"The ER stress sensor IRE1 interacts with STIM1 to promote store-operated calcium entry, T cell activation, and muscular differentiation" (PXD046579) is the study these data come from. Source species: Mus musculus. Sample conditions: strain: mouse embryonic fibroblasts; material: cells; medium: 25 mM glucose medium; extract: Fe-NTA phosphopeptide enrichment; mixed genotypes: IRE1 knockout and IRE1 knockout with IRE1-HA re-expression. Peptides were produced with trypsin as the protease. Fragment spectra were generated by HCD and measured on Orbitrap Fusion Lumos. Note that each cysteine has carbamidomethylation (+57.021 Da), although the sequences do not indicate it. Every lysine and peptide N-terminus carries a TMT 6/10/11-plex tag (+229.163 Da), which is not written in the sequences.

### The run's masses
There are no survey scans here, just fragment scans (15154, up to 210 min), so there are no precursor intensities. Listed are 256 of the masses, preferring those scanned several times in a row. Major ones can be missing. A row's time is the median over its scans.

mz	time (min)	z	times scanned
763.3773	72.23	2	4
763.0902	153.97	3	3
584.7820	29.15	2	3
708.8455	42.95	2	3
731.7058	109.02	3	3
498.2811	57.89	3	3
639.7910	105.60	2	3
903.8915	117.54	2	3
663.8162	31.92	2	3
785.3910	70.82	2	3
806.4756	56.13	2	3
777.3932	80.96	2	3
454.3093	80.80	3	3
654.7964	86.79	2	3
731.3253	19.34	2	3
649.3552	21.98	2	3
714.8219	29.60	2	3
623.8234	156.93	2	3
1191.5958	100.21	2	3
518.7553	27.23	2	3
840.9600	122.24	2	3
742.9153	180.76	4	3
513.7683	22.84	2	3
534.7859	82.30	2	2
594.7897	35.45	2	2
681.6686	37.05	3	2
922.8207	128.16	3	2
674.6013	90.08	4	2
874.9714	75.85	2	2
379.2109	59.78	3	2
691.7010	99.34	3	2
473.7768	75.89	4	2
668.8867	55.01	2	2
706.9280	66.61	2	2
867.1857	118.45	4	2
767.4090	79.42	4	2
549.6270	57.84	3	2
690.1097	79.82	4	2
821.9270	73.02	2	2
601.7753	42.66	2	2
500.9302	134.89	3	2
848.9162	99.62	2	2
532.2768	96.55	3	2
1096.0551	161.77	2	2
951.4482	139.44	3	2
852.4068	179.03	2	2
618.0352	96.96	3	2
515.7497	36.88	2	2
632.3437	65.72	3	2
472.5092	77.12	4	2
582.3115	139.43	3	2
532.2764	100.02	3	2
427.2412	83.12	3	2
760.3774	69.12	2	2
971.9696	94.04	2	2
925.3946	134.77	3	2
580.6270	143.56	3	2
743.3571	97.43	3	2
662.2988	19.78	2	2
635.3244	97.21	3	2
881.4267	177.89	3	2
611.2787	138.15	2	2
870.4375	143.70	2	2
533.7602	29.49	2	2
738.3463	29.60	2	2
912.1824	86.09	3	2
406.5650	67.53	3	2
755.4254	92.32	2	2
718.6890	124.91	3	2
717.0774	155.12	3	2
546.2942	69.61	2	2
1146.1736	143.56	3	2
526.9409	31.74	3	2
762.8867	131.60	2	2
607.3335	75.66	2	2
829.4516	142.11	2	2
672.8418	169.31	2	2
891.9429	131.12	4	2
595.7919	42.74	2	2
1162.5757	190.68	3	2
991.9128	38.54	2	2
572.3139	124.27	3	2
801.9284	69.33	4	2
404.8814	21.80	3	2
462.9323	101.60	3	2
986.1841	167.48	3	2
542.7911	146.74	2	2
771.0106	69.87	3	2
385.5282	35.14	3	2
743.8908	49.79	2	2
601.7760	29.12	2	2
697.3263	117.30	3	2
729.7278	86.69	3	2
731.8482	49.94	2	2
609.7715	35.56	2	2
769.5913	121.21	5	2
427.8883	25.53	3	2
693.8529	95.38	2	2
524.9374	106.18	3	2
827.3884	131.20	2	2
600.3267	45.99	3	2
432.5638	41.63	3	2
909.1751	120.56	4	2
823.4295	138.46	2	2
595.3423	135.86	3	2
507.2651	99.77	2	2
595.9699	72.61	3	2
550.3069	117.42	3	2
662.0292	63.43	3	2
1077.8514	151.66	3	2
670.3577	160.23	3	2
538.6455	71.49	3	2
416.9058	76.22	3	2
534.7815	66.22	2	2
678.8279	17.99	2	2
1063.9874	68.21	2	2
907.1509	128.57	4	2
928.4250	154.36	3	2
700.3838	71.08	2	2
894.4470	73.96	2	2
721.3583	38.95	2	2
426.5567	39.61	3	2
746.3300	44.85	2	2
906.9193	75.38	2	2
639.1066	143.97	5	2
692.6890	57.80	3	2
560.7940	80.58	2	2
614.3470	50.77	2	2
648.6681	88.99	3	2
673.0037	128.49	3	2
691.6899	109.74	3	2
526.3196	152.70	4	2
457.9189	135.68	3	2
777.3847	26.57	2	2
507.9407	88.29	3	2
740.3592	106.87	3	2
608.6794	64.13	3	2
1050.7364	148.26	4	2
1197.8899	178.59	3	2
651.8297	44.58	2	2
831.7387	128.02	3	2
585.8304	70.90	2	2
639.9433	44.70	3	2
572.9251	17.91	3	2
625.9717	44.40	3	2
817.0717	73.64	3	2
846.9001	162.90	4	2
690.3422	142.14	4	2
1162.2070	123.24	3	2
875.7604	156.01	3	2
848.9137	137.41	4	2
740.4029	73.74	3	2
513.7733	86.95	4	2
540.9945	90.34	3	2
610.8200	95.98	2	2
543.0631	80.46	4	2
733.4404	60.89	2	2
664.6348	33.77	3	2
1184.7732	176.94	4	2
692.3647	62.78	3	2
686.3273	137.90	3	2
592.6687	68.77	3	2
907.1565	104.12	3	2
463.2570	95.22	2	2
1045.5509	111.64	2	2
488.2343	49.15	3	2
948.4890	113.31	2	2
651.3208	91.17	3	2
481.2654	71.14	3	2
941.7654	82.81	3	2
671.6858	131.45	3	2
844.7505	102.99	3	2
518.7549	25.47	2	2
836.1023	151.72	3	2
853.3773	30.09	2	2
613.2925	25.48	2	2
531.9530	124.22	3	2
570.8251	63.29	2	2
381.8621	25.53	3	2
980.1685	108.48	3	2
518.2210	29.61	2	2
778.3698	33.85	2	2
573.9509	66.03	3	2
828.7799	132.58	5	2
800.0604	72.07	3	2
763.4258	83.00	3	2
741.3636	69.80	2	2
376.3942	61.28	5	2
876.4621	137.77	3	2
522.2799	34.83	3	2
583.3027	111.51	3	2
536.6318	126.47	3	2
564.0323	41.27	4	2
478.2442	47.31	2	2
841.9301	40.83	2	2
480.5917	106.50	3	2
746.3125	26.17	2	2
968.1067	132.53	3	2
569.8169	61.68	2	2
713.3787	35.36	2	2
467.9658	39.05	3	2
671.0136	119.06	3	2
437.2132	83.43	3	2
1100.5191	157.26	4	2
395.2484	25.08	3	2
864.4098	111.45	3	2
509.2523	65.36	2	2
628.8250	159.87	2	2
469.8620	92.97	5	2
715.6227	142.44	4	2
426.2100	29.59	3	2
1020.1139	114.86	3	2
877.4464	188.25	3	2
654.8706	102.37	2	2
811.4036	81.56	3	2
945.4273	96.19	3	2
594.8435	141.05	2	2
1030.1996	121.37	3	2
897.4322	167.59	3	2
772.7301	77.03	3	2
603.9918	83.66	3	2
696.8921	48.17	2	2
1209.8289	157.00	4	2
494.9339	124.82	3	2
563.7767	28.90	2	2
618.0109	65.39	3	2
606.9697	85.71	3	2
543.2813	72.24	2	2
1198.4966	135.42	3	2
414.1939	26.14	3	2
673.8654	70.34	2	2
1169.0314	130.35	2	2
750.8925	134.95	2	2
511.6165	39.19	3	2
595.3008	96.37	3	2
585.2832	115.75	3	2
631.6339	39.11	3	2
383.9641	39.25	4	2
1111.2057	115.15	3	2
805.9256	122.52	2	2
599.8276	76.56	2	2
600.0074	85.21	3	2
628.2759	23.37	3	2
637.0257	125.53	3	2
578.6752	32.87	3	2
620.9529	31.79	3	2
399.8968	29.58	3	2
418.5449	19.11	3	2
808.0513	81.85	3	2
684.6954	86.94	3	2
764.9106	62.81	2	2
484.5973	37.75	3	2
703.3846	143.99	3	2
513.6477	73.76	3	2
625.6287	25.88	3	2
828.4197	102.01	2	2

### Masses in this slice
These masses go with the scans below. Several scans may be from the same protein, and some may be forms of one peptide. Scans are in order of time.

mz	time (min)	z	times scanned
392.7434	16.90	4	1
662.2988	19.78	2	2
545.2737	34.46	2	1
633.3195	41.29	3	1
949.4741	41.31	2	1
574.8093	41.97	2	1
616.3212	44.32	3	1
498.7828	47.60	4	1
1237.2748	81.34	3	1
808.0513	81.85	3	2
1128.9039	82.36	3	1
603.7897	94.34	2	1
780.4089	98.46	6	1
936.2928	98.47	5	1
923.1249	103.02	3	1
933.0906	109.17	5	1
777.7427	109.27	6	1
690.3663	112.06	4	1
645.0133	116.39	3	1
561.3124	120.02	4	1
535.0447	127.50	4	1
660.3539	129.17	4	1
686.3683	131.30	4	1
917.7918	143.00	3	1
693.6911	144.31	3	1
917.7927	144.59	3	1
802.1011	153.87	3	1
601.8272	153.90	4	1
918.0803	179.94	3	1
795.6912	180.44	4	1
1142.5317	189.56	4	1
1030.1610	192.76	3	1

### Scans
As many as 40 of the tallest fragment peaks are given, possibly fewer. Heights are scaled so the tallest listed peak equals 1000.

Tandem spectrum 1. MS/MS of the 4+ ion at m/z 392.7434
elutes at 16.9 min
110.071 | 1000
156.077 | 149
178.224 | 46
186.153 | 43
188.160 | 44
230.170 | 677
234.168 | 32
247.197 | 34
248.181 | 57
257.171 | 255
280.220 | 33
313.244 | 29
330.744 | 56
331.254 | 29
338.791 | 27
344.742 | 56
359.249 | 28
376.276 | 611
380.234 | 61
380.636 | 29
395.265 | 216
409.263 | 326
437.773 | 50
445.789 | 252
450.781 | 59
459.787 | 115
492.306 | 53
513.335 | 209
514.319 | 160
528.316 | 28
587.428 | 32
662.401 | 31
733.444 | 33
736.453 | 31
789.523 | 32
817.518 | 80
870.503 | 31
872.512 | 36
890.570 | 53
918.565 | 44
Best match: KTETHHK
Probability: 0.99
Protein: Histone H2A type 1-K (H2ac15, Q8CGP7)
Labelled peaks: 376.276 y(1) | 513.335 y(2) | 257.171 y(2)^2 | 587.428 b(1) | 344.742 b(2)^2 | 817.518 b(3) | 409.263 b(3)^2 | 918.565 b(4) | 459.787 b(4)^2 | 528.316 b(5)^2 | 359.249 y(1)-NH3 | 450.781 b(4)-H2O^2 | 789.523 a(3) | 890.570 a(4) | 110.071 Imm-H | 230.170 cleaved tag

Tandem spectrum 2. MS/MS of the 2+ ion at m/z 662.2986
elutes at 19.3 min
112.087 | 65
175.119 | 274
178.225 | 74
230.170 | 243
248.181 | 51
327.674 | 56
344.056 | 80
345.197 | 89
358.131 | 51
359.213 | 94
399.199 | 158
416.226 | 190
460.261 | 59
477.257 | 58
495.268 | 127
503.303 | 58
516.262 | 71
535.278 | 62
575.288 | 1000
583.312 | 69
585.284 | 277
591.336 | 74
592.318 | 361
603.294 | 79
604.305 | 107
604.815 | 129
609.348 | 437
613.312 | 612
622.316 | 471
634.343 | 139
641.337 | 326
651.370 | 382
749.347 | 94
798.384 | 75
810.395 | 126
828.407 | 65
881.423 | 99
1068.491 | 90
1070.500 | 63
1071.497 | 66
Best match: DNGS[+79.9663]PQPGSR
Probability: 0.99
Protein: Endoplasmic reticulum transmembrane helix translocase (Atp13a1, Q9EPE9)
Labelled peaks: 175.119 y(1) | 416.226 y(4) | 641.337 y(6) | 345.197 b(1) | 516.262 b(3) | 399.199 y(4)-NH3 | 881.423 y(9)-H3PO4 | 585.284 b(4)-H3PO4 | 810.395 b(6)-H3PO4 | 613.312 p-H3PO4^2 | 112.087 Imm-R-NH3 | 230.170 cleaved tag

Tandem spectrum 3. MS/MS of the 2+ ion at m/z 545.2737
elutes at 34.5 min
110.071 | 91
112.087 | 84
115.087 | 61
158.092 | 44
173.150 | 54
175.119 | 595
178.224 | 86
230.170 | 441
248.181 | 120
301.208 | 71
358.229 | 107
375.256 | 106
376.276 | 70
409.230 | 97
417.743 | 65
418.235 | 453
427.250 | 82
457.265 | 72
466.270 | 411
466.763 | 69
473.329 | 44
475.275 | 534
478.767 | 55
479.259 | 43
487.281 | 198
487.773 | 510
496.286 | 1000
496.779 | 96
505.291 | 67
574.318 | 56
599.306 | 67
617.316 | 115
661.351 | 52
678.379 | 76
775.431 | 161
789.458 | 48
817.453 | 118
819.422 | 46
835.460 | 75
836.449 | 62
Best match: AGS[+79.9663]FSRR
Probability: 0.55
Runners-up: AGSFS[+79.9663]RR 0.45
The doubt is over which residue is modified.
Protein: Phospholipid transfer protein C2CD2L (C2cd2l, Q80X80)
Labelled peaks for the first candidate: 175.119 y(1) | 301.208 b(1) | 358.229 b(2) | 158.092 y(1)-NH3 | 427.250 b(3)-H3PO4 | 574.318 b(4)-H3PO4 | 661.351 b(5)-H3PO4 | 817.453 b(6)-H3PO4 | 409.230 b(6)-H3PO4^2 | 496.286 p-H3PO4^2 | 112.087 Imm-R-NH3 | 230.170 cleaved tag

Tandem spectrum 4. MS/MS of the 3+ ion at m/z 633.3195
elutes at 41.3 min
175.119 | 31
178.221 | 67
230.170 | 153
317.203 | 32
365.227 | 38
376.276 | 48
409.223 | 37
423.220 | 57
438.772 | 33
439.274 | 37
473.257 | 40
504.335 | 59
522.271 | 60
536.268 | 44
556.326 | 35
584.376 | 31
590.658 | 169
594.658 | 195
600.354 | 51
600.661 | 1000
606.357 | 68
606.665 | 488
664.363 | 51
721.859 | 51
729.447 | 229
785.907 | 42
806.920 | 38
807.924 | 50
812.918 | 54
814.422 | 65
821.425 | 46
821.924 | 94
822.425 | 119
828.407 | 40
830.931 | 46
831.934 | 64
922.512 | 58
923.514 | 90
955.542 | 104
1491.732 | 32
Best match: SS[+79.9663]SSERPEPQQK
Probability: 0.45
Runners-up: SSS[+79.9663]SERPEPQQK 0.45
The doubt is over which residue is modified.
Protein: SRSF protein kinase 2 (Srpk2, O54781)
Labelled peaks for the first candidate: 376.276 y(1) | 504.335 y(2) | 729.447 y(4) | 365.227 y(4)^2 | 955.542 y(6) | 556.326 y(7)^2 | 664.363 y(9)^2 | 317.203 b(1) | 473.257 b(3)-H3PO4 | 423.220 b(6)-H3PO4^2 | 536.268 b(8)-H3PO4^2 | 600.661 p-H3PO4^3 | 230.170 cleaved tag

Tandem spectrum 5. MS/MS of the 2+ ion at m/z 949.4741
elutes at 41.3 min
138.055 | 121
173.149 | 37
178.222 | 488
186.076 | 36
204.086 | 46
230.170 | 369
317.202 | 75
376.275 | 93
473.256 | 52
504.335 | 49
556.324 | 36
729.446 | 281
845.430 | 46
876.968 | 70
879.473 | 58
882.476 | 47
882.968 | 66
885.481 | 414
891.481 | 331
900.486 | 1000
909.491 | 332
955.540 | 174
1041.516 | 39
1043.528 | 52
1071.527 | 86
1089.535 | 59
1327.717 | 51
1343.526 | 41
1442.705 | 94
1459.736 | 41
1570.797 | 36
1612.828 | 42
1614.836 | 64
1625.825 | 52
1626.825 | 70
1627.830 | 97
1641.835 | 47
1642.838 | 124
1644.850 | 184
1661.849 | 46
Best match: SSS[+79.9663]SERPEPQQK
Probability: 0.50
Runners-up: SS[+79.9663]SSERPEPQQK 0.40
The doubt is over which residue is modified.
Protein: SRSF protein kinase 2 (Srpk2, O54781)
Labelled peaks for the first candidate: 376.275 y(1) | 504.335 y(2) | 729.446 y(4) | 955.540 y(6) | 556.324 y(7)^2 | 1327.717 y(9) | 317.202 b(1) | 473.256 b(3)-H3PO4 | 845.430 b(6)-H3PO4 | 1071.527 b(8)-H3PO4 | 900.486 p-H3PO4^2 | 230.170 cleaved tag

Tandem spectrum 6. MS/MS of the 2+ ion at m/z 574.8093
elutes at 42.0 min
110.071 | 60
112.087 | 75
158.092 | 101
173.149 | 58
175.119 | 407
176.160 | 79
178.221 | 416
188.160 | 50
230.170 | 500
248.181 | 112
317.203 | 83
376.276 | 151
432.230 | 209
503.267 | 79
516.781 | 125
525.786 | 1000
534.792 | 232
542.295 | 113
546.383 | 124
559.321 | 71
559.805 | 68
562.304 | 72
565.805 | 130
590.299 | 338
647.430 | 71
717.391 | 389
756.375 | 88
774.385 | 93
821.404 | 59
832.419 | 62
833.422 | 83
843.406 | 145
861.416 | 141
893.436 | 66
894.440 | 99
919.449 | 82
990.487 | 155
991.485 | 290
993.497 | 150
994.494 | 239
Best match: SDASPSSIR
Probability: 0.99
Protein: DNA replication licensing factor MCM5 (Mcm5, P49718)
Labelled peaks: 175.119 y(1) | 559.321 y(5) | 717.391 y(7) | 832.419 y(8) | 317.203 b(1) | 432.230 b(2) | 503.267 b(3) | 590.299 b(4) | 774.385 b(6) | 861.416 b(7) | 158.092 y(1)-NH3 | 542.295 y(5)-NH3 | 756.375 b(6)-H2O | 843.406 b(7)-H2O | 562.304 a(4) | 833.422 a(7) | 565.805 p-H2O^2 | 112.087 Imm-R-NH3 | 230.170 cleaved tag

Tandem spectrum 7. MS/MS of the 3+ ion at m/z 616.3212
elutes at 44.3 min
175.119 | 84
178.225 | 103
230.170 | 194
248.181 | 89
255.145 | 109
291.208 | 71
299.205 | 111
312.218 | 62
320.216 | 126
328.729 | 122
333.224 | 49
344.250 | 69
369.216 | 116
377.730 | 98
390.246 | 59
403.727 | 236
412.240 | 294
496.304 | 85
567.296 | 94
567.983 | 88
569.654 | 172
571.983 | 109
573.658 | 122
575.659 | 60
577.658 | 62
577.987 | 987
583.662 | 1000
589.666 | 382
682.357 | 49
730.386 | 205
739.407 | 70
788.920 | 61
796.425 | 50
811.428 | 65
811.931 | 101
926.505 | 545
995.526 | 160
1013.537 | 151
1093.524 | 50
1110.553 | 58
Best match: RPRDS[+79.9663]PVLSNSGPR
Probability: 0.99
Protein: Endoplasmic reticulum transmembrane helix translocase (Atp13a1, Q9EPE9)
Labelled peaks: 175.119 y(1) | 730.386 y(7) | 926.505 y(9) | 320.216 b(3)^2 | 377.730 b(4)^2 | 255.145 y(2)-NH3 | 995.526 y(10)-H3PO4 | 1110.553 y(11)-H3PO4 | 682.357 y(13)-H3PO4^2 | 369.216 b(4)-NH3^2 | 412.240 b(5)-H3PO4^2 | 739.407 b(12)-H3PO4^2 | 583.662 p-H3PO4^3 | 230.170 cleaved tag

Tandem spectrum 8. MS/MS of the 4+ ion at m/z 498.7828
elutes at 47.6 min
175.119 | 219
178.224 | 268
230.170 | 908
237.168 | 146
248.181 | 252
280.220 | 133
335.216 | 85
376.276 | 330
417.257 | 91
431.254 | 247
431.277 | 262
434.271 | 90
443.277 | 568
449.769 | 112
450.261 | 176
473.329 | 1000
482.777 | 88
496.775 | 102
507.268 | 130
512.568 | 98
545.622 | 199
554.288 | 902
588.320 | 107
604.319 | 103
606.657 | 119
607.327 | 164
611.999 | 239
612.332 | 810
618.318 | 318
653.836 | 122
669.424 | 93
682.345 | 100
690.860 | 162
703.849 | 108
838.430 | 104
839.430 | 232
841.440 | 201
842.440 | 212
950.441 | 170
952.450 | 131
Best match: KCNMDQAGRPK
Probability: 0.99
Protein: DNA replication licensing factor MCM5 (Mcm5, P49718)
Labelled peaks: 376.276 y(1) | 473.329 y(2) | 237.168 y(2)^2 | 443.277 y(6)^2 | 431.254 b(3)^2 | 496.775 b(4)^2 | 554.288 b(5)^2 | 618.318 b(6)^2 | 653.836 b(7)^2 | 682.345 b(8)^2 | 507.268 b(9)^3 | 669.424 y(4)-NH3 | 335.216 y(4)-NH3^2 | 230.170 cleaved tag

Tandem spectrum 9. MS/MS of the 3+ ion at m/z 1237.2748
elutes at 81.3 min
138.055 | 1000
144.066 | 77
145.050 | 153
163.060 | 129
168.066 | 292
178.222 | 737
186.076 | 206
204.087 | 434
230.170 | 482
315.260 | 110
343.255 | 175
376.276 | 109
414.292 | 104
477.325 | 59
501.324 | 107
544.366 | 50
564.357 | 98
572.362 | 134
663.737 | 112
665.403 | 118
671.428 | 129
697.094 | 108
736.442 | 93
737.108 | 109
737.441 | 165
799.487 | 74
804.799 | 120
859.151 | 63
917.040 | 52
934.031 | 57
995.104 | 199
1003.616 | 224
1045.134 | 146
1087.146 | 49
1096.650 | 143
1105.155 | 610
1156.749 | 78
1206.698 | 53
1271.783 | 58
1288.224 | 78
Best match: IASAVQKN[+1702.5813]ATSTK with an M+1 precursor
Probability: 0.90
Protein: Laminin subunit gamma-1 (Lamc1, P02468)
Labelled peaks: 376.276 y(1) | 477.325 y(2) | 564.357 y(3) | 665.403 y(4) | 736.442 y(5) | 343.255 b(1) | 414.292 b(2) | 501.324 b(3) | 572.362 b(4) | 671.428 b(5) | 799.487 b(6) | 1156.749 b(7) | 315.260 a(1) | 544.366 a(4) | 138.055 HexNAc fragment | 144.066 HexNAc fragment | 168.066 HexNAc-2H2O | 186.076 HexNAc-H2O | 204.087 HexNAc | 737.108 Y1^3 | 804.799 Y2^3 | 1003.616 Y0^2 | 1105.155 Y1^2 | 1206.698 Y2^2 | 230.170 cleaved tag | 737.441 Y1^3+i

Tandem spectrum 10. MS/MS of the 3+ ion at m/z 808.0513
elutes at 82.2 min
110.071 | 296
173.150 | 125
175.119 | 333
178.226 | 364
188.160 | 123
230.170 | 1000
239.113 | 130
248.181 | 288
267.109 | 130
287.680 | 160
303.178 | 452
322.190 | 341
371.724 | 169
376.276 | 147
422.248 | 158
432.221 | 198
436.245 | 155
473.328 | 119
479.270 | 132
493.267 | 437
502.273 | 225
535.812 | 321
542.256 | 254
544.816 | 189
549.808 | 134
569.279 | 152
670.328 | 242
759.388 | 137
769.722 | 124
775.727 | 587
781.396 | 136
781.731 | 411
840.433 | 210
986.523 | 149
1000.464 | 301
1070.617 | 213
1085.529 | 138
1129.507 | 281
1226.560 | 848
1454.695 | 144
Best match: STRS[+79.9663]VENLPECGITHEQR
Probability: 0.75
Runners-up: S[+79.9663]TRSVENLPECGITHEQR 0.15
The doubt is over which residue is modified.
Protein: Phosphatidylinositol 4-kinase beta (Pi4kb, Q8BKC8)
Labelled peaks for the first candidate: 175.119 y(1) | 303.178 y(2) | 432.221 y(3) | 569.279 y(4) | 670.328 y(5) | 1000.464 y(8) | 1129.507 y(9) | 1226.560 y(10) | 287.680 b(3)^2 | 542.256 b(7)^2 | 322.190 b(4)-H3PO4^2 | 371.724 b(5)-H3PO4^2 | 436.245 b(6)-H3PO4^2 | 493.267 b(7)-H3PO4^2 | 549.808 b(8)-H3PO4^2 | 239.113 int TH | 267.109 int HE | 110.071 Imm-H | 230.170 cleaved tag

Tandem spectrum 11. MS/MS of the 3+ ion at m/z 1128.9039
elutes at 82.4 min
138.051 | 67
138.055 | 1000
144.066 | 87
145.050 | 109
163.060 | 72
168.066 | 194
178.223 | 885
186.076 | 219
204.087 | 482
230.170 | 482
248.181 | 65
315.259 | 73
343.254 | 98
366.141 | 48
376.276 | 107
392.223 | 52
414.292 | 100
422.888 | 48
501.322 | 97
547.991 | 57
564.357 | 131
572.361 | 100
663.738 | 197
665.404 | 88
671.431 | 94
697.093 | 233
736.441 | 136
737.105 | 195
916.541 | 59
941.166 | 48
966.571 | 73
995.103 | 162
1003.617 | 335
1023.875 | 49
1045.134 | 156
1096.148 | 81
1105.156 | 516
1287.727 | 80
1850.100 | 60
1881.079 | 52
Best match: IASAVQKN[+1378.4757]ATSTK
Probability: 0.90
Protein: Laminin subunit gamma-1 (Lamc1, P02468)
Labelled peaks: 376.276 y(1) | 564.357 y(3) | 665.404 y(4) | 736.441 y(5) | 343.254 b(1) | 414.292 b(2) | 501.322 b(3) | 572.361 b(4) | 671.431 b(5) | 315.259 a(1) | 138.055 HexNAc fragment | 144.066 HexNAc fragment | 168.066 HexNAc-2H2O | 186.076 HexNAc-H2O | 204.087 HexNAc | 366.141 HexHexNAc | 737.105 Y1^3 | 1003.617 Y0^2 | 1105.156 Y1^2 | 1287.727 Y3^2 | 230.170 cleaved tag

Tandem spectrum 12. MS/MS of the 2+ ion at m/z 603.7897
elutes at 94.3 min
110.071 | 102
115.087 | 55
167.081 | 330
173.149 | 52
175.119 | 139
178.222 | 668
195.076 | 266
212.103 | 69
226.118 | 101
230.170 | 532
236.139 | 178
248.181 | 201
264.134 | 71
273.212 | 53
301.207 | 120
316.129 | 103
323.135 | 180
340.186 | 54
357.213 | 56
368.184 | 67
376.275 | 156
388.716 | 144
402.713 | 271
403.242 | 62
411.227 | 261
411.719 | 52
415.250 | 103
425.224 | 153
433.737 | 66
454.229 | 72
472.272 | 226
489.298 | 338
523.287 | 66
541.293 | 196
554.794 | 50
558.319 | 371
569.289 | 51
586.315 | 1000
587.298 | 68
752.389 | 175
Best match: ANGNPS[+79.9663]PQL
Probability: 0.99
Protein: Phospholipid transfer protein C2CD2L (C2cd2l, Q80X80)
Labelled peaks: 357.213 y(3) | 301.207 b(1) | 415.250 b(2) | 472.272 b(3) | 586.315 b(4) | 340.186 y(3)-NH3 | 523.287 y(5)-H3PO4 | 569.289 b(4)-NH3 | 752.389 b(6)-H3PO4 | 273.212 a(1) | 558.319 a(4) | 230.170 cleaved tag

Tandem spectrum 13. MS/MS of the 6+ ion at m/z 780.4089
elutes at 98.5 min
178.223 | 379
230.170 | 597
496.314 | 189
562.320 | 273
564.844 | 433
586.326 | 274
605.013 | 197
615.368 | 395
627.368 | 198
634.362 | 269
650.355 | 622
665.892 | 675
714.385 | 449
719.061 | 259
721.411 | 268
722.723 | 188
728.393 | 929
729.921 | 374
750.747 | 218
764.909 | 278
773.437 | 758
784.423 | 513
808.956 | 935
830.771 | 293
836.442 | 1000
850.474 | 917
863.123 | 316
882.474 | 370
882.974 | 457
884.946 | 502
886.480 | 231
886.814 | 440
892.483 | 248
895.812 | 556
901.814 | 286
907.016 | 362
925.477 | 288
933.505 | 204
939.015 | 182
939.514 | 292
Best match: GFQPSRPTAQQEPDGKPASS[+79.9663]PVIM[+15.9949]ASQTTHKEEK
Probability: 0.75
Runners-up: GFQPSRPTAQQEPDGKPAS[+79.9663]SPVIM[+15.9949]ASQTTHKEEK 0.20
The doubt is over which residue is modified.
Protein: Coatomer subunit beta' (Copb2, O55029)
Labelled peaks for the first candidate: 634.362 y(3) | 496.314 y(4)^2 | 564.844 y(5)^2 | 615.368 y(6)^2 | 665.892 y(7)^2 | 729.921 y(8)^2 | 773.437 y(9)^2 | 808.956 y(10)^2 | 882.474 y(11)^2 | 939.015 y(12)^2 | 562.320 b(3) | 586.326 b(9)^2 | 650.355 b(10)^2 | 714.385 b(11)^2 | 884.946 b(14)^2 | 728.393 b(16)^3 | 784.423 b(18)^3 | 721.411 y(8)-NH3^2 | 850.474 y(11)-CH4SO^2 | 907.016 y(12)-CH4SO^2 | 627.368 int PDGK | 230.170 cleaved tag | 882.974 y(11)^2+i | 939.514 y(12)^2+i

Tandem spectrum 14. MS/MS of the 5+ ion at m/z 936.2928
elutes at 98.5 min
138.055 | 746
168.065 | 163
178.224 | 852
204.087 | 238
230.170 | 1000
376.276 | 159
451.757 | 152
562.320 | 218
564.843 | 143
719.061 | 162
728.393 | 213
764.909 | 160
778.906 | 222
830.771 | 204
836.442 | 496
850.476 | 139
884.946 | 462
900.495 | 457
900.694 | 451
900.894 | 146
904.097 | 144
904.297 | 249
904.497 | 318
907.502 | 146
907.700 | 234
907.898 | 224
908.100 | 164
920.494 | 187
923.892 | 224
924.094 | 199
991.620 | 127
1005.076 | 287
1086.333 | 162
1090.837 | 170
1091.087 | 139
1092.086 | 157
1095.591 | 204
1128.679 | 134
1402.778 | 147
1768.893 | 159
Best match: GFQPSRPTAQQEPDGKPASS[+79.9663]PVIM[+15.9949]ASQTTHKEEK
Probability: 0.35
Runners-up: GFQPSRPTAQQEPDGKPAS[+79.9663]SPVIM[+15.9949]ASQTTHKEEK 0.10; GFQPSRPTAQQEPDGKPASSPVIM[+15.9949]AS[+79.9663]QTTHKEEK 0.10
The doubt is over which residue is modified.
Protein: Coatomer subunit beta' (Copb2, O55029), if the peptide is right
Labelled peaks for the first candidate: 376.276 y(1) | 991.620 y(4) | 1128.679 y(5) | 564.843 y(5)^2 | 562.320 b(3) | 451.757 b(6)^2 | 778.906 b(12)^2 | 1768.893 b(14) | 884.946 b(14)^2 | 1092.086 b(16)^2 | 728.393 b(16)^3 | 230.170 cleaved tag

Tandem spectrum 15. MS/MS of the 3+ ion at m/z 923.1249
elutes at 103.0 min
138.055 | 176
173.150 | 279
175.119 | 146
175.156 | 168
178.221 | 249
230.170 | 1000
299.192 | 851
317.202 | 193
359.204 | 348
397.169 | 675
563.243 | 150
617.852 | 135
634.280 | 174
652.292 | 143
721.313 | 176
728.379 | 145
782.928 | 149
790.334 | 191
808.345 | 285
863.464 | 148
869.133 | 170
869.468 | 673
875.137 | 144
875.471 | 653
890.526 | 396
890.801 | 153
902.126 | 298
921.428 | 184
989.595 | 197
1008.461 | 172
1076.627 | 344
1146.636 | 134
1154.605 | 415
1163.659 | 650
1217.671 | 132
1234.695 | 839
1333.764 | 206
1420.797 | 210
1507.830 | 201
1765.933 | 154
Best match: S[+79.9663]PSASSLSSM[+15.9949]SSVASSVSSKPSR
Probability: 0.99
Protein: CAP-Gly domain-containing linker protein 1 (Clip1, Q922J3)
Labelled peaks: 175.119 y(1) | 359.204 y(3) | 890.526 y(6) | 989.595 y(7) | 1076.627 y(8) | 1163.659 y(9) | 1234.695 y(10) | 617.852 y(10)^2 | 1333.764 y(11) | 1420.797 y(12) | 1507.830 y(13) | 397.169 b(1) | 652.292 b(4) | 1146.636 y(9)-NH3 | 1217.671 y(10)-NH3 | 563.243 b(3)-H2O | 634.280 b(4)-H2O | 721.313 b(5)-H2O | 728.379 b(6)-H3PO4 | 808.345 b(6)-H2O | 921.428 b(7)-H2O | 1008.461 b(8)-H2O | 230.170 cleaved tag

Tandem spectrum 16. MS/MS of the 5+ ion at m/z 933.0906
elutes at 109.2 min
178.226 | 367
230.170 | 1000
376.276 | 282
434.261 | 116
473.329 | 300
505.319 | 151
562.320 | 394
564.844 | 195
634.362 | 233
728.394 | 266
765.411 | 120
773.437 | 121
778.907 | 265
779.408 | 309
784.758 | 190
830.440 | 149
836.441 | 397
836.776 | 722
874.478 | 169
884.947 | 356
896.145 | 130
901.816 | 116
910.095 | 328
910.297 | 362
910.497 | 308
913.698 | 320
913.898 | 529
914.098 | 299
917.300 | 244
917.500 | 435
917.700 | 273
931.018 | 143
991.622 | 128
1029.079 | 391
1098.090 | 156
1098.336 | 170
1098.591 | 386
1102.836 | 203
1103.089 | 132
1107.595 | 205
Best match: GFQPSRPTAQQEPDGKPASS[+79.9663]PVIMASQTTHKEEK
Probability: 0.85
Runners-up: GFQPSRPTAQQEPDGKPAS[+79.9663]SPVIMASQTTHKEEK 0.05
The doubt is over which residue is modified.
Protein: Coatomer subunit beta' (Copb2, O55029)
Labelled peaks for the first candidate: 376.276 y(1) | 505.319 y(2) | 634.362 y(3) | 991.622 y(4) | 564.844 y(5)^2 | 773.437 y(9)^2 | 874.478 y(11)^2 | 931.018 y(12)^2 | 1029.079 y(14)^2 | 434.261 b(2) | 562.320 b(3) | 778.907 b(12)^2 | 884.947 b(14)^2 | 728.394 b(16)^3 | 230.170 cleaved tag | 779.408 b(12)^2+i

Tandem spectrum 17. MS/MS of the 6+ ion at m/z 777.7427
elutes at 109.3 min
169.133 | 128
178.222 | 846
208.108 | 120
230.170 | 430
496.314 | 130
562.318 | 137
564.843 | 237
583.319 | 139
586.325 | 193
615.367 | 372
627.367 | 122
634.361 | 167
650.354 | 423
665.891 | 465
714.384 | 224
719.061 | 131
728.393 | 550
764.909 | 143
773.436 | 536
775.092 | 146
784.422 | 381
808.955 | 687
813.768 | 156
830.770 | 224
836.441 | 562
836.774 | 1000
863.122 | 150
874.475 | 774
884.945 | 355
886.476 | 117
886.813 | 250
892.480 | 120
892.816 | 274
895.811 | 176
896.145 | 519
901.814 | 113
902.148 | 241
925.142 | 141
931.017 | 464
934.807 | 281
The same neutral mass as scan 16, in a different charge state and at about the same time. The peaks in common include scan 16's b(3), b(14)^2, b(16)^3, y(3), y(5)^2, y(9)^2, y(11)^2 and y(12)^2.
Best match: GFQPSRPTAQQEPDGKPASS[+79.9663]PVIMASQTTHKEEK
Probability: 0.70
Runners-up: GFQPSRPTAQQEPDGKPAS[+79.9663]SPVIMASQTTHKEEK 0.20
The doubt is over which residue is modified.
Protein: Coatomer subunit beta' (Copb2, O55029)
Labelled peaks for the first candidate: 634.361 y(3) | 496.314 y(4)^2 | 564.843 y(5)^2 | 615.367 y(6)^2 | 665.891 y(7)^2 | 773.436 y(9)^2 | 808.955 y(10)^2 | 874.475 y(11)^2 | 583.319 y(11)^3 | 931.017 y(12)^2 | 562.318 b(3) | 586.325 b(9)^2 | 650.354 b(10)^2 | 714.384 b(11)^2 | 884.945 b(14)^2 | 728.393 b(16)^3 | 784.422 b(18)^3 | 627.367 int PDGK | 230.170 cleaved tag

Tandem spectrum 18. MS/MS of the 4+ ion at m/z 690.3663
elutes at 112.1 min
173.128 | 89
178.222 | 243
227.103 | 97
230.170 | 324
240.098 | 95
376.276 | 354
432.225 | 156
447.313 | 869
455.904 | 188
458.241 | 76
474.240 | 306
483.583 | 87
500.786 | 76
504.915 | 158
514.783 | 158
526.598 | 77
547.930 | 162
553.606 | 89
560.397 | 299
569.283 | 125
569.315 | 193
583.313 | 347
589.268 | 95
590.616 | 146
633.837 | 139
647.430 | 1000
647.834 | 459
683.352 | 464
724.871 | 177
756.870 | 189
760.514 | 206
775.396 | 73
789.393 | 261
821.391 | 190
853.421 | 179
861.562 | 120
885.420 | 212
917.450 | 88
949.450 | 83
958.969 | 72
Best match: EDDRVAIHEAM[+15.9949]EQQTISIAK
Probability: 0.99
Protein: DNA replication licensing factor MCM5 (Mcm5, P49718)
Labelled peaks: 376.276 y(1) | 447.313 y(2) | 560.397 y(3) | 647.430 y(4) | 760.514 y(5) | 861.562 y(6) | 474.240 b(2) | 589.268 b(3) | 458.241 b(6)^2 | 514.783 b(7)^2 | 583.313 b(8)^2 | 647.834 b(9)^2 | 432.225 b(9)^3 | 683.352 b(10)^2 | 455.904 b(10)^3 | 756.870 b(11)^2 | 504.915 b(11)^3 | 821.391 b(12)^2 | 547.930 b(12)^3 | 885.420 b(13)^2 | 590.616 b(13)^3 | 949.450 b(14)^2 | 230.170 cleaved tag

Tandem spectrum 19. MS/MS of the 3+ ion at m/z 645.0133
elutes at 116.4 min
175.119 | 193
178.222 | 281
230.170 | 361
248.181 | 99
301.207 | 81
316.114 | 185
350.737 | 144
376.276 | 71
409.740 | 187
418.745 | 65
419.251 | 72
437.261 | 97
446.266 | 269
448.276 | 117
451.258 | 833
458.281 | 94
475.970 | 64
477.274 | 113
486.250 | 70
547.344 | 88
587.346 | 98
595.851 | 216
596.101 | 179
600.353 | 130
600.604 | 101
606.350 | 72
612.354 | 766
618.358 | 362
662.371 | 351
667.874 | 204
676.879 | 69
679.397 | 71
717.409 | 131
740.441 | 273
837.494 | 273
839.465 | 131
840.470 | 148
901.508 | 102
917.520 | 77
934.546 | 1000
Best match: AFVDRT[+79.9663]PPPAAVVQR
Probability: 0.99
Protein: Tight junction-associated protein 1 (Tjap1, Q9DCD5)
Labelled peaks: 175.119 y(1) | 740.441 y(7) | 837.494 y(8) | 419.251 y(8)^2 | 934.546 y(9) | 301.207 b(1) | 448.276 b(2) | 547.344 b(3) | 662.371 b(4) | 409.740 b(5)^2 | 917.520 y(9)-NH3 | 587.346 y(11)-H3PO4^2 | 901.508 b(6)-H3PO4 | 451.258 b(6)-H3PO4^2 | 667.874 b(11)-H3PO4^2 | 717.409 b(12)-H3PO4^2 | 612.354 p-H3PO4^3 | 230.170 cleaved tag

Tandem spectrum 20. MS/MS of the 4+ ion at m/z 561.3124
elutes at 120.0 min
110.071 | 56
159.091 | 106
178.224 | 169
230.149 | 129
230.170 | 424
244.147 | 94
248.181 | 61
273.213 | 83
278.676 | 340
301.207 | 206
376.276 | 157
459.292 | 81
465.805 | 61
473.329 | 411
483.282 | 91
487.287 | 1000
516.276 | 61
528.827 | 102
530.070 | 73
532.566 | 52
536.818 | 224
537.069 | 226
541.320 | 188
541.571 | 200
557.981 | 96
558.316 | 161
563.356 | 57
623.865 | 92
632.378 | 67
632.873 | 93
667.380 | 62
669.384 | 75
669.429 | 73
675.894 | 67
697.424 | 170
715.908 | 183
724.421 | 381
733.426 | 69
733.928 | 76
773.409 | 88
Best match: AWPLPSPSRPQRS[+79.9663]PK
Probability: 0.85
Runners-up: AWPLPSPS[+79.9663]RPQRSPK 0.10
The doubt is over which residue is modified.
Protein: Tight junction-associated protein 1 (Tjap1, Q9DCD5)
Labelled peaks for the first candidate: 376.276 y(1) | 473.329 y(2) | 773.409 y(11)^2 | 301.207 b(1) | 487.287 b(2) | 697.424 b(4) | 632.378 y(9)-H3PO4^2 | 675.894 y(10)-H3PO4^2 | 724.421 y(11)-H3PO4^2 | 273.213 a(1) | 459.292 a(2) | 669.429 a(4) | 536.818 p-H3PO4^4 | 159.091 Imm-W | 230.170 cleaved tag | 537.069 p-H3PO4^4+i

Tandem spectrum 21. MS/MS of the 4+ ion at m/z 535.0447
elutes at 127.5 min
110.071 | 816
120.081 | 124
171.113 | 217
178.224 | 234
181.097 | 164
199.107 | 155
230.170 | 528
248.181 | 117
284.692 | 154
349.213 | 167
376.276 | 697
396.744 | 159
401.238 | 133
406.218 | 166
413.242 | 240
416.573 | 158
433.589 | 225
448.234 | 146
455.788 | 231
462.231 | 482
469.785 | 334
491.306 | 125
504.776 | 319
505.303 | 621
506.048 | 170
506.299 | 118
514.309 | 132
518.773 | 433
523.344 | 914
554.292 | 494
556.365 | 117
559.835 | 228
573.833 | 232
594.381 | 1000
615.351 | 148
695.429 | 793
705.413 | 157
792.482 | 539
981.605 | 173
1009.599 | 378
Best match: RLS[+79.9663]EQLAHTPTAFK
Probability: 0.99
Protein: Phosphatidylinositol 4-kinase beta (Pi4kb, Q8BKC8)
Labelled peaks: 376.276 y(1) | 523.344 y(2) | 594.381 y(3) | 695.429 y(4) | 792.482 y(5) | 396.744 y(5)^2 | 462.231 b(5)^2 | 518.773 b(6)^2 | 554.292 b(7)^2 | 284.692 b(3)-H3PO4^2 | 349.213 b(4)-H3PO4^2 | 413.242 b(5)-H3PO4^2 | 469.785 b(6)-H3PO4^2 | 1009.599 b(7)-H3PO4 | 505.303 b(7)-H3PO4^2 | 573.833 b(8)-H3PO4^2 | 171.113 int TP-CO | 181.097 int TP-H2O | 199.107 int TP | 110.071 Imm-H | 120.081 Imm-F | 230.170 cleaved tag

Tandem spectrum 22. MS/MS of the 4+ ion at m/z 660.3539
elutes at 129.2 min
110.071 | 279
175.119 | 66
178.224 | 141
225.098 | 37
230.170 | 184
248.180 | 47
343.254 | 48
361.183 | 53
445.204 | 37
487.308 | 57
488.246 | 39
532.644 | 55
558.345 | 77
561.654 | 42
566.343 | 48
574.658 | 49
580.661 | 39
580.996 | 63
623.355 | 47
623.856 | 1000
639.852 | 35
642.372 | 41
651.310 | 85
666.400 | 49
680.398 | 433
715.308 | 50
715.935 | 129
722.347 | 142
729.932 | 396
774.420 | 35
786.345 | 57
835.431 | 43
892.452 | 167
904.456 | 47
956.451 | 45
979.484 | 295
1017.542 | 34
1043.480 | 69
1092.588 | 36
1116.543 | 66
Best match: ISGASEKDIVHSGLAYTM[+15.9949]ER
Probability: 0.99
Protein: Glutamate dehydrogenase 1, mitochondrial (Glud1, P26443)
Labelled peaks: 175.119 y(1) | 715.308 y(5) | 786.345 y(6) | 956.451 y(8) | 1043.480 y(9) | 343.254 b(1) | 487.308 b(3) | 558.345 b(4) | 774.420 b(6) | 566.343 b(7)^2 | 623.856 b(8)^2 | 680.398 b(9)^2 | 729.932 b(10)^2 | 532.644 b(11)^3 | 561.654 b(12)^3 | 580.661 b(13)^3 | 488.246 y(4)-CH4SO | 651.310 y(5)-CH4SO | 722.347 y(6)-CH4SO | 835.431 y(7)-CH4SO | 892.452 y(8)-CH4SO | 979.484 y(9)-CH4SO | 1116.543 y(10)-CH4SO | 225.098 int HS | 110.071 Imm-H | 230.170 cleaved tag | 580.996 b(13)^3+i

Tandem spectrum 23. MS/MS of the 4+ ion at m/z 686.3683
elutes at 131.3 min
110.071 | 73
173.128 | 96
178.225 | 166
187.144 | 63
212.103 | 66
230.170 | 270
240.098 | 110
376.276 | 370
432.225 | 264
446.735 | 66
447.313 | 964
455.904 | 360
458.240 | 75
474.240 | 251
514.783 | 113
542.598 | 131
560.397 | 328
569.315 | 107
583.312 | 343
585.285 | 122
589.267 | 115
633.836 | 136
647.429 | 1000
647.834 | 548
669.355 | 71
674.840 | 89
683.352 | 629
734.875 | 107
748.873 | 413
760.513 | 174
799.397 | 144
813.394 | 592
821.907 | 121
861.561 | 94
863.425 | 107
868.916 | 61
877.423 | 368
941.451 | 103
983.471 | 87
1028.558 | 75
Compared with scan 18, the neutral mass is about 15.99 Da lighter. Recurring here: scan 18's b(10)^2, b(10)^3, y(1), y(2), y(3), y(4), y(5) and y(6). Shifted by that mass, divided by the ion's charge: that scan's b(11)^2 to 748.873, b(12)^2 to 813.394, b(12)^3 to 542.598, b(13)^2 to 877.423, b(13)^3 to 585.285.
Best match: EDDRVAIHEAMEQQTISIAK
Probability: 0.99
Protein: DNA replication licensing factor MCM5 (Mcm5, P49718)
Labelled peaks: 376.276 y(1) | 447.313 y(2) | 560.397 y(3) | 647.429 y(4) | 760.513 y(5) | 861.561 y(6) | 474.240 b(2) | 589.267 b(3) | 458.240 b(6)^2 | 1028.558 b(7) | 514.783 b(7)^2 | 583.312 b(8)^2 | 647.834 b(9)^2 | 432.225 b(9)^3 | 683.352 b(10)^2 | 455.904 b(10)^3 | 748.873 b(11)^2 | 813.394 b(12)^2 | 542.598 b(12)^3 | 877.423 b(13)^2 | 585.285 b(13)^3 | 941.451 b(14)^2 | 674.840 b(10)-NH3^2 | 868.916 b(13)-NH3^2 | 983.471 b(15)-NH3^2 | 110.071 Imm-H | 230.170 cleaved tag

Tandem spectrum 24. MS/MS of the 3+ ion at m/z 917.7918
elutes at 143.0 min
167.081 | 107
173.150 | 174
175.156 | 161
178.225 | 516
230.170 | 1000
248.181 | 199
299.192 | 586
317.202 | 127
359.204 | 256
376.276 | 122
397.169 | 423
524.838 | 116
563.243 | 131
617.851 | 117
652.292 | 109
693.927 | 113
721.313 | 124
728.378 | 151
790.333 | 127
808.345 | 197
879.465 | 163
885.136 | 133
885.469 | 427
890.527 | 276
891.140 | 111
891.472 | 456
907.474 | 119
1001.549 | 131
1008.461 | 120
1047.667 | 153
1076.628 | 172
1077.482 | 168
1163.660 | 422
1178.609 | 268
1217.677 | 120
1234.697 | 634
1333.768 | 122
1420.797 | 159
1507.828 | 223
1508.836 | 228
Against scan 15, this peptide measures about 16.00 Da lighter. The peaks in common include scan 15's y(6), y(8), y(9), y(10), y(10)^2, y(11), y(12) and y(13).
Best match: S[+79.9663]PSASSLSSMSSVASSVSSKPSR
Probability: 0.98
Protein: CAP-Gly domain-containing linker protein 1 (Clip1, Q922J3)
Labelled peaks: 359.204 y(3) | 890.527 y(6) | 1076.628 y(8) | 1163.660 y(9) | 1234.697 y(10) | 617.851 y(10)^2 | 1333.768 y(11) | 1420.797 y(12) | 1507.828 y(13) | 397.169 b(1) | 652.292 b(4) | 1217.677 y(10)-NH3 | 563.243 b(3)-H2O | 721.313 b(5)-H2O | 728.378 b(6)-H3PO4 | 808.345 b(6)-H2O | 1008.461 b(8)-H2O | 885.136 p-H3PO4^3 | 230.170 cleaved tag | 1508.836 y(13)+i

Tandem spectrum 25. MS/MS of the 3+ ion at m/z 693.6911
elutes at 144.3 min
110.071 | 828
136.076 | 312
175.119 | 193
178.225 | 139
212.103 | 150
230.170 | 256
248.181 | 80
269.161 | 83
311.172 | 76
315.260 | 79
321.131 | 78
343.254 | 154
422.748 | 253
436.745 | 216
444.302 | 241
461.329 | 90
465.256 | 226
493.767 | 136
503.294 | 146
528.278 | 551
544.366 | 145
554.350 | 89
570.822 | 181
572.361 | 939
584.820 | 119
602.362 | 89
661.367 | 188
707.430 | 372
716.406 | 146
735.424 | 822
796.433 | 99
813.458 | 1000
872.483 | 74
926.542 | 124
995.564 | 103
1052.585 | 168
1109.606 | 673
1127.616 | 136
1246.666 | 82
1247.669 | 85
Best match: LTQYHGGS[+79.9663]LPNVSQLR
Probability: 0.99
Protein: CREB-regulated transcription coactivator 3 (Crtc3, Q91X84)
Labelled peaks: 175.119 y(1) | 503.294 y(4) | 602.362 y(5) | 716.406 y(6) | 813.458 y(7) | 926.542 y(8) | 343.254 b(1) | 444.302 b(2) | 572.361 b(3) | 735.424 b(4) | 872.483 b(5) | 436.745 b(5)^2 | 465.256 b(6)^2 | 493.767 b(7)^2 | 796.433 y(7)-NH3 | 995.564 y(9)-H3PO4 | 1052.585 y(10)-H3PO4 | 1109.606 y(11)-H3PO4 | 1246.666 y(12)-H3PO4 | 554.350 b(3)-H2O | 528.278 b(8)-H3PO4^2 | 584.820 b(9)-H3PO4^2 | 315.260 a(1) | 544.366 a(3) | 707.430 a(4) | 212.103 int PN | 311.172 int PNV | 110.071 Imm-H | 136.076 Imm-Y | 230.170 cleaved tag | 1247.669 y(12)-H3PO4+i

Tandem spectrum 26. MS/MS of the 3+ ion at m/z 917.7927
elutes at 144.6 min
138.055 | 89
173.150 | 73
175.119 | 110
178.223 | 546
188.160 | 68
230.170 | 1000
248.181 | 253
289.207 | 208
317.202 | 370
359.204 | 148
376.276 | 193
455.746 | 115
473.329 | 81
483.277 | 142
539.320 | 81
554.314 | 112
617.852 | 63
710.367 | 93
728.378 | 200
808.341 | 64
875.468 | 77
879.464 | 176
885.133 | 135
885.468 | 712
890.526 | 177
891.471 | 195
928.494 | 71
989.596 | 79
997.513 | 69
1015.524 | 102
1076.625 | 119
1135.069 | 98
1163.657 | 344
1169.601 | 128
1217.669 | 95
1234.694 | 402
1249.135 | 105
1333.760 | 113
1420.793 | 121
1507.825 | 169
Same precursor as scan 24, but 2 min later. A modification may sit on another residue here, which would move the fragments between the two sites. The peaks in common include scan 24's y(6), y(8), y(9), y(10), y(10)^2, y(11), y(12) and y(13).
Best match: SPS[+79.9663]ASSLSSMSSVASSVSSKPSR
Probability: 0.75
Runners-up: SPSAS[+79.9663]SLSSMSSVASSVSSKPSR 0.10; SPSASS[+79.9663]LSSMSSVASSVSSKPSR 0.10
The doubt is over which residue is modified.
Protein: CAP-Gly domain-containing linker protein 1 (Clip1, Q922J3)
Labelled peaks for the first candidate: 175.119 y(1) | 359.204 y(3) | 890.526 y(6) | 989.596 y(7) | 1076.625 y(8) | 1163.657 y(9) | 1234.694 y(10) | 617.852 y(10)^2 | 1333.760 y(11) | 1420.793 y(12) | 1507.825 y(13) | 317.202 b(1) | 1217.669 y(10)-NH3 | 483.277 b(3)-H3PO4 | 554.314 b(4)-H3PO4 | 728.378 b(6)-H3PO4 | 808.341 b(6)-H2O | 928.494 b(8)-H3PO4 | 1015.524 b(9)-H3PO4 | 289.207 a(1) | 885.133 p-H3PO4^3 | 230.170 cleaved tag

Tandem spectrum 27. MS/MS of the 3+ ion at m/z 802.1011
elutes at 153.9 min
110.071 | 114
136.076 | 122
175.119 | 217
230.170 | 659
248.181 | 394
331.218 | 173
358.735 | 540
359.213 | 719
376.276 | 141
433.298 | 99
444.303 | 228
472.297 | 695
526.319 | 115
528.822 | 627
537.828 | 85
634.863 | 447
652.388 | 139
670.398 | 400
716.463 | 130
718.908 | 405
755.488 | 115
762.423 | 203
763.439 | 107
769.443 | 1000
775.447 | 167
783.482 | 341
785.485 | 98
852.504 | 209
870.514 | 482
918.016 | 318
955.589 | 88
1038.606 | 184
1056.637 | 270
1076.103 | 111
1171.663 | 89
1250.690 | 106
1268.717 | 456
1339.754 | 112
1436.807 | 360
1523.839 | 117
Best match: ELPTLSPAPDTGLS[+79.9663]PSKR
Probability: 0.99
Protein: Phosphatidylinositol 4-kinase beta (Pi4kb, Q8BKC8)
Labelled peaks: 175.119 y(1) | 716.463 y(4) | 358.735 y(4)^2 | 359.213 b(1) | 472.297 b(2) | 670.398 b(4) | 783.482 b(5) | 870.514 b(6) | 1038.606 b(8) | 1250.690 b(10) | 785.485 y(5)-H3PO4 | 955.589 y(7)-H3PO4 | 1056.637 y(8)-H3PO4 | 528.822 y(8)-H3PO4^2 | 1171.663 y(9)-H3PO4 | 1268.717 y(10)-H3PO4 | 634.863 y(10)-H3PO4^2 | 1339.754 y(11)-H3PO4 | 1436.807 y(12)-H3PO4 | 718.908 y(12)-H3PO4^2 | 1523.839 y(13)-H3PO4 | 762.423 y(13)-H3PO4^2 | 918.016 y(16)-H3PO4^2 | 652.388 b(4)-H2O | 852.504 b(6)-H2O | 331.218 a(1) | 444.303 a(2) | 755.488 a(5) | 769.443 p-H3PO4^3 | 230.170 cleaved tag

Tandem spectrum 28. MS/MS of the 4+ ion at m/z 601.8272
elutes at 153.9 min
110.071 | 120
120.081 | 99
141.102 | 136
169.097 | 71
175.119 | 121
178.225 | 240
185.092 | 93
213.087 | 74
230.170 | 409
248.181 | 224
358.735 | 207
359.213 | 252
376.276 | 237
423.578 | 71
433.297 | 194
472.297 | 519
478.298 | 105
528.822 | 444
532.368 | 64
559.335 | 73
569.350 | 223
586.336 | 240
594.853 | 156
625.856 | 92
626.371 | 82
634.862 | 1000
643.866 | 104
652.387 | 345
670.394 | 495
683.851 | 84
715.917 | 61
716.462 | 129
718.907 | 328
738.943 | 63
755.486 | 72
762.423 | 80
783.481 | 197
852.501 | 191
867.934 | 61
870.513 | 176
Same neutral mass as scan 27, at another charge and at about the same time. Shared peaks include scan 27's b(1), b(2), b(4), b(5), b(6), y(1), y(4) and y(4)^2.
Best match: ELPTLSPAPDTGLS[+79.9663]PSKR
Probability: 0.95
Protein: Phosphatidylinositol 4-kinase beta (Pi4kb, Q8BKC8)
Labelled peaks: 175.119 y(1) | 716.462 y(4) | 358.735 y(4)^2 | 683.851 y(10)^2 | 359.213 b(1) | 472.297 b(2) | 569.350 b(3) | 670.394 b(4) | 783.481 b(5) | 870.513 b(6) | 478.298 y(7)-H3PO4^2 | 528.822 y(8)-H3PO4^2 | 586.336 y(9)-H3PO4^2 | 634.862 y(10)-H3PO4^2 | 718.907 y(12)-H3PO4^2 | 762.423 y(13)-H3PO4^2 | 652.387 b(4)-H2O | 852.501 b(6)-H2O | 755.486 a(5) | 141.102 int PA-CO | 169.097 int PA | 185.092 int SP | 213.087 int PD | 230.170 cleaved tag

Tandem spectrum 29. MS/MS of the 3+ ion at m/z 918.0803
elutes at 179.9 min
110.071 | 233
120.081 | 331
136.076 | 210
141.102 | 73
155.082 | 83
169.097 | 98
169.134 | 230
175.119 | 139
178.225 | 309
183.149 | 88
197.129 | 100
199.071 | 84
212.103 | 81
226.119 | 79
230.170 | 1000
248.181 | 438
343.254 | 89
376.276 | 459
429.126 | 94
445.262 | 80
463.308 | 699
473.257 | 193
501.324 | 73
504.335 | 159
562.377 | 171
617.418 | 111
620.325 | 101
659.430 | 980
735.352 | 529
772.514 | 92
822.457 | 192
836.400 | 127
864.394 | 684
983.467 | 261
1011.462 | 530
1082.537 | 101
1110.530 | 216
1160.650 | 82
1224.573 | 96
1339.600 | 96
Best match: GGEFDEFVNDDT[+79.9663]DDDLPVSK
Probability: 0.99
Protein: RNA polymerase-associated protein CTR9 homolog (Ctr9, Q62018)
Labelled peaks: 376.276 y(1) | 463.308 y(2) | 562.377 y(3) | 659.430 y(4) | 772.514 y(5) | 473.257 b(3) | 620.325 b(4) | 735.352 b(5) | 864.394 b(6) | 1011.462 b(7) | 1110.530 b(8) | 1224.573 b(9) | 1339.600 b(10) | 445.262 a(3) | 836.400 a(6) | 983.467 a(7) | 1082.537 a(8) | 169.134 int PV-CO | 197.129 int PV | 120.081 Imm-F | 230.170 cleaved tag

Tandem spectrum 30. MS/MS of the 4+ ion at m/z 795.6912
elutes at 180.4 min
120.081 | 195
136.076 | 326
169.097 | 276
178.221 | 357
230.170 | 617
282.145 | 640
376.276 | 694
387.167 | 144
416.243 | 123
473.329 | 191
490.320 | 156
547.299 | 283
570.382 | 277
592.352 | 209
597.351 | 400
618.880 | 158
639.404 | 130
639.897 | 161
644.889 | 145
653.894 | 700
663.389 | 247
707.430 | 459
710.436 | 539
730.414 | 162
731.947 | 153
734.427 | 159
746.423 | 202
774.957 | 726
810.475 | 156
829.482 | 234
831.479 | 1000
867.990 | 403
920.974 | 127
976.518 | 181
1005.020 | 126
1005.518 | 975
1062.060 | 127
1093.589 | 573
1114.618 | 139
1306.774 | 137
Best match: AKVYEGSILEADCDILIPAASEK
Probability: 0.99
Protein: Glutamate dehydrogenase 1, mitochondrial (Glud1, P26443)
Labelled peaks: 376.276 y(1) | 592.352 y(3) | 663.389 y(4) | 734.427 y(5) | 831.479 y(6) | 416.243 y(6)^2 | 597.351 b(7)^2 | 1306.774 b(8) | 653.894 b(8)^2 | 710.436 b(9)^2 | 774.957 b(10)^2 | 810.475 b(11)^2 | 867.990 b(12)^2 | 1005.518 b(14)^2 | 1062.060 b(15)^2 | 644.889 b(8)-H2O^2 | 169.097 int PA | 136.076 Imm-Y | 230.170 cleaved tag

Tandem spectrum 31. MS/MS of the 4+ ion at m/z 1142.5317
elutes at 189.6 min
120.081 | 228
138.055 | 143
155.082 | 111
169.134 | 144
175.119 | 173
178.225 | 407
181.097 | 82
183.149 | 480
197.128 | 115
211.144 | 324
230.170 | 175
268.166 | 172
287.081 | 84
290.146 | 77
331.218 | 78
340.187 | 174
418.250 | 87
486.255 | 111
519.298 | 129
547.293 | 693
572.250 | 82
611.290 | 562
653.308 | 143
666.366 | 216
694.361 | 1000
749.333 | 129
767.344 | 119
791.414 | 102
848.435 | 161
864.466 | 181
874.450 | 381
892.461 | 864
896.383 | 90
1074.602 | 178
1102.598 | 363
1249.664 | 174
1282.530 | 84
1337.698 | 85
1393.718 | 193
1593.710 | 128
Best match: TSEFPTPLFSGPLEPVACGSVISEGSPLTEQEESS[+79.9663]PSHDR
Probability: 0.75
Runners-up: TSEFPTPLFSGPLEPVACGSVISEGSPLTEQEES[+79.9663]SPSHDR 0.15
The doubt is over which residue is modified.
Protein: SRSF protein kinase 2 (Srpk2, O54781)
Labelled peaks for the first candidate: 175.119 y(1) | 290.146 y(2) | 611.290 y(5) | 331.218 b(1) | 418.250 b(2) | 547.293 b(3) | 694.361 b(4) | 791.414 b(5) | 892.461 b(6) | 1102.598 b(8) | 1249.664 b(9) | 1393.718 b(11) | 767.344 y(7)-H3PO4 | 896.383 y(8)-H3PO4 | 1282.530 y(11)-H3PO4 | 1593.710 y(14)-H3PO4 | 874.450 b(6)-H2O | 519.298 a(3) | 666.366 a(4) | 864.466 a(6) | 1074.602 a(8) | 155.082 int GP | 169.134 int PV-CO | 183.149 int PL-CO | 197.128 int PV | 211.144 int PL | 268.166 int GPL | 340.187 int PLE | 572.250 int PVACGS | 120.081 Imm-F | 230.170 cleaved tag

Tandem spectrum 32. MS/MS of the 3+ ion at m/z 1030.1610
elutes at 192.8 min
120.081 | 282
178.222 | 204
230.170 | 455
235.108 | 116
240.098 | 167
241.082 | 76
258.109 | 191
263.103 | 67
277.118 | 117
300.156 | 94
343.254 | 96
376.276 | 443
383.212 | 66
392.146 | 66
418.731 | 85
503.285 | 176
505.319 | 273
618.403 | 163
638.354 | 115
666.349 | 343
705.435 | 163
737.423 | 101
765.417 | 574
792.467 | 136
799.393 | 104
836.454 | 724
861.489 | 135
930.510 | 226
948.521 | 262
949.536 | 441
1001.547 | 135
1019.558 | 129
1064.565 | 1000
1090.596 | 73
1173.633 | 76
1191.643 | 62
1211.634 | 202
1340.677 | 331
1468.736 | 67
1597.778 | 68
Best match: LCYVALDFEQEMATAASS[+79.9663]SSLEK
Probability: 0.90
Runners-up: LCYVALDFEQEMATAAS[+79.9663]SSSLEK 0.05
The doubt is over which residue is modified.
Protein: Actin, cytoplasmic 2 (Actg1, P63260) (or a close relative)
Labelled peaks for the first candidate: 376.276 y(1) | 505.319 y(2) | 618.403 y(3) | 705.435 y(4) | 792.467 y(5) | 343.254 b(1) | 503.285 b(2) | 666.349 b(3) | 765.417 b(4) | 836.454 b(5) | 949.536 b(6) | 1064.565 b(7) | 1211.634 b(8) | 1340.677 b(9) | 1468.736 b(10) | 1597.778 b(11) | 861.489 y(6)-H3PO4 | 948.521 y(7)-H3PO4 | 1019.558 y(8)-H3PO4 | 1090.596 y(9)-H3PO4 | 1191.643 y(10)-H3PO4 | 638.354 a(3) | 737.423 a(4) | 235.108 int DF-CO | 240.098 int EQ-H2O | 258.109 int EQ | 263.103 int DF | 277.118 int FE | 300.156 int ALD | 392.146 int DFE | 120.081 Imm-F | 230.170 cleaved tag

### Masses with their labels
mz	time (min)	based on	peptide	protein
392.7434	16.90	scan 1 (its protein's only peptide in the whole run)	KTETHHK	H2ac15 (rests on one peptide)
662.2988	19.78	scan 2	DNGS[+79.9663]PQPGSR	Atp13a1
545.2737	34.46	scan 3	AGS[+79.9663]FSRR (site uncertain)	C2cd2l
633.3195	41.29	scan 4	SS[+79.9663]SSERPEPQQK (site uncertain)	Srpk2
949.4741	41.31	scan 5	SSS[+79.9663]SERPEPQQK (site uncertain)	Srpk2
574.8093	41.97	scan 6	SDASPSSIR	Mcm5
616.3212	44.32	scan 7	RPRDS[+79.9663]PVLSNSGPR	Atp13a1
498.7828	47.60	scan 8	KCNMDQAGRPK	Mcm5
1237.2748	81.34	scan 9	IASAVQKN[+1702.5813]ATSTK with an M+1 precursor	Lamc1
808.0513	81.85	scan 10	STRS[+79.9663]VENLPECGITHEQR (site uncertain)	Pi4kb
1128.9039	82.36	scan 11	IASAVQKN[+1378.4757]ATSTK	Lamc1
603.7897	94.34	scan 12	ANGNPS[+79.9663]PQL	C2cd2l
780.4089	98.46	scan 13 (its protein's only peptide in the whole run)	GFQPSRPTAQQEPDGKPASS[+79.9663]PVIM[+15.9949]ASQTTHKEEK (site uncertain)	Copb2 (rests on one peptide)
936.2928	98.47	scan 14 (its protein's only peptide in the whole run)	GFQPSRPTAQQEPDGKPASS[+79.9663]PVIM[+15.9949]ASQTTHKEEK (only a guess)	Copb2, if the peptide is right (rests on one peptide)
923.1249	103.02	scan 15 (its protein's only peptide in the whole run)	S[+79.9663]PSASSLSSM[+15.9949]SSVASSVSSKPSR	Clip1 (rests on one peptide)
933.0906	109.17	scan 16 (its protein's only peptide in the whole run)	GFQPSRPTAQQEPDGKPASS[+79.9663]PVIMASQTTHKEEK (site uncertain)	Copb2 (rests on one peptide)
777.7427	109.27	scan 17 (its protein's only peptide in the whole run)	GFQPSRPTAQQEPDGKPASS[+79.9663]PVIMASQTTHKEEK (site uncertain)	Copb2 (rests on one peptide)
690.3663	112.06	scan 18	EDDRVAIHEAM[+15.9949]EQQTISIAK	Mcm5
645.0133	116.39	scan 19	AFVDRT[+79.9663]PPPAAVVQR	Tjap1
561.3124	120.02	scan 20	AWPLPSPSRPQRS[+79.9663]PK (site uncertain)	Tjap1
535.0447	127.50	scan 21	RLS[+79.9663]EQLAHTPTAFK	Pi4kb
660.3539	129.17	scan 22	ISGASEKDIVHSGLAYTM[+15.9949]ER	Glud1
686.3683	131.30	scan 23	EDDRVAIHEAMEQQTISIAK	Mcm5
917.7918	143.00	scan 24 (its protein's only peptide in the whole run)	S[+79.9663]PSASSLSSMSSVASSVSSKPSR	Clip1 (rests on one peptide)
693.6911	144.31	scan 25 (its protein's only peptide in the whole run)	LTQYHGGS[+79.9663]LPNVSQLR	Crtc3 (rests on one peptide)
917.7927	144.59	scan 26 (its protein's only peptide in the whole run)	SPS[+79.9663]ASSLSSMSSVASSVSSKPSR (site uncertain)	Clip1 (rests on one peptide)
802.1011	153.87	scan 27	ELPTLSPAPDTGLS[+79.9663]PSKR	Pi4kb
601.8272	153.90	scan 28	ELPTLSPAPDTGLS[+79.9663]PSKR	Pi4kb
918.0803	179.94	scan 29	GGEFDEFVNDDT[+79.9663]DDDLPVSK	Ctr9
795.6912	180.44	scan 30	AKVYEGSILEADCDILIPAASEK	Glud1
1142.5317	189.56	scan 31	TSEFPTPLFSGPLEPVACGSVISEGSPLTEQEESS[+79.9663]PSHDR (site uncertain)	Srpk2
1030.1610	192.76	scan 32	LCYVALDFEQEMATAASS[+79.9663]SSLEK (site uncertain)	Actg1 (or a close relative)

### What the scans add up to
- Scans 2 and 7: 2 peptides of Endoplasmic reticulum transmembrane helix translocase (Atp13a1, Q9EPE9). These scans cover residues 19-28 and 892-905 of its 1200 residues.
- Scans 3 and 12: 2 peptides of Phospholipid transfer protein C2CD2L (C2cd2l, Q80X80). These scans cover residues 679-685 and 698-706 of its 706 residues.
- Scans 4, 5 and 31: 2 peptides of SRSF protein kinase 2 (Srpk2, O54781). These scans cover residues 8-19 and 443-482 of its 681 residues.
- Scans 6, 8, 18 and 23: 3 peptides of DNA replication licensing factor MCM5 (Mcm5, P49718). These scans cover residues 130-138, 196-206 and 452-471 of its 734 residues.
- Scans 10, 21, 27 and 28: 3 peptides of Phosphatidylinositol 4-kinase beta (Pi4kb, Q8BKC8). These scans cover residues 253-270, 425-442 and 509-522 of its 816 residues.
- Scans 19 and 20: 2 peptides of Tight junction-associated protein 1 (Tjap1, Q9DCD5). These scans cover residues 412-426 and 511-525 of its 549 residues.
- Scans 22 and 30: 2 peptides of Glutamate dehydrogenase 1, mitochondrial (Glud1, P26443). These scans cover residues 364-386 and 497-516 of its 558 residues.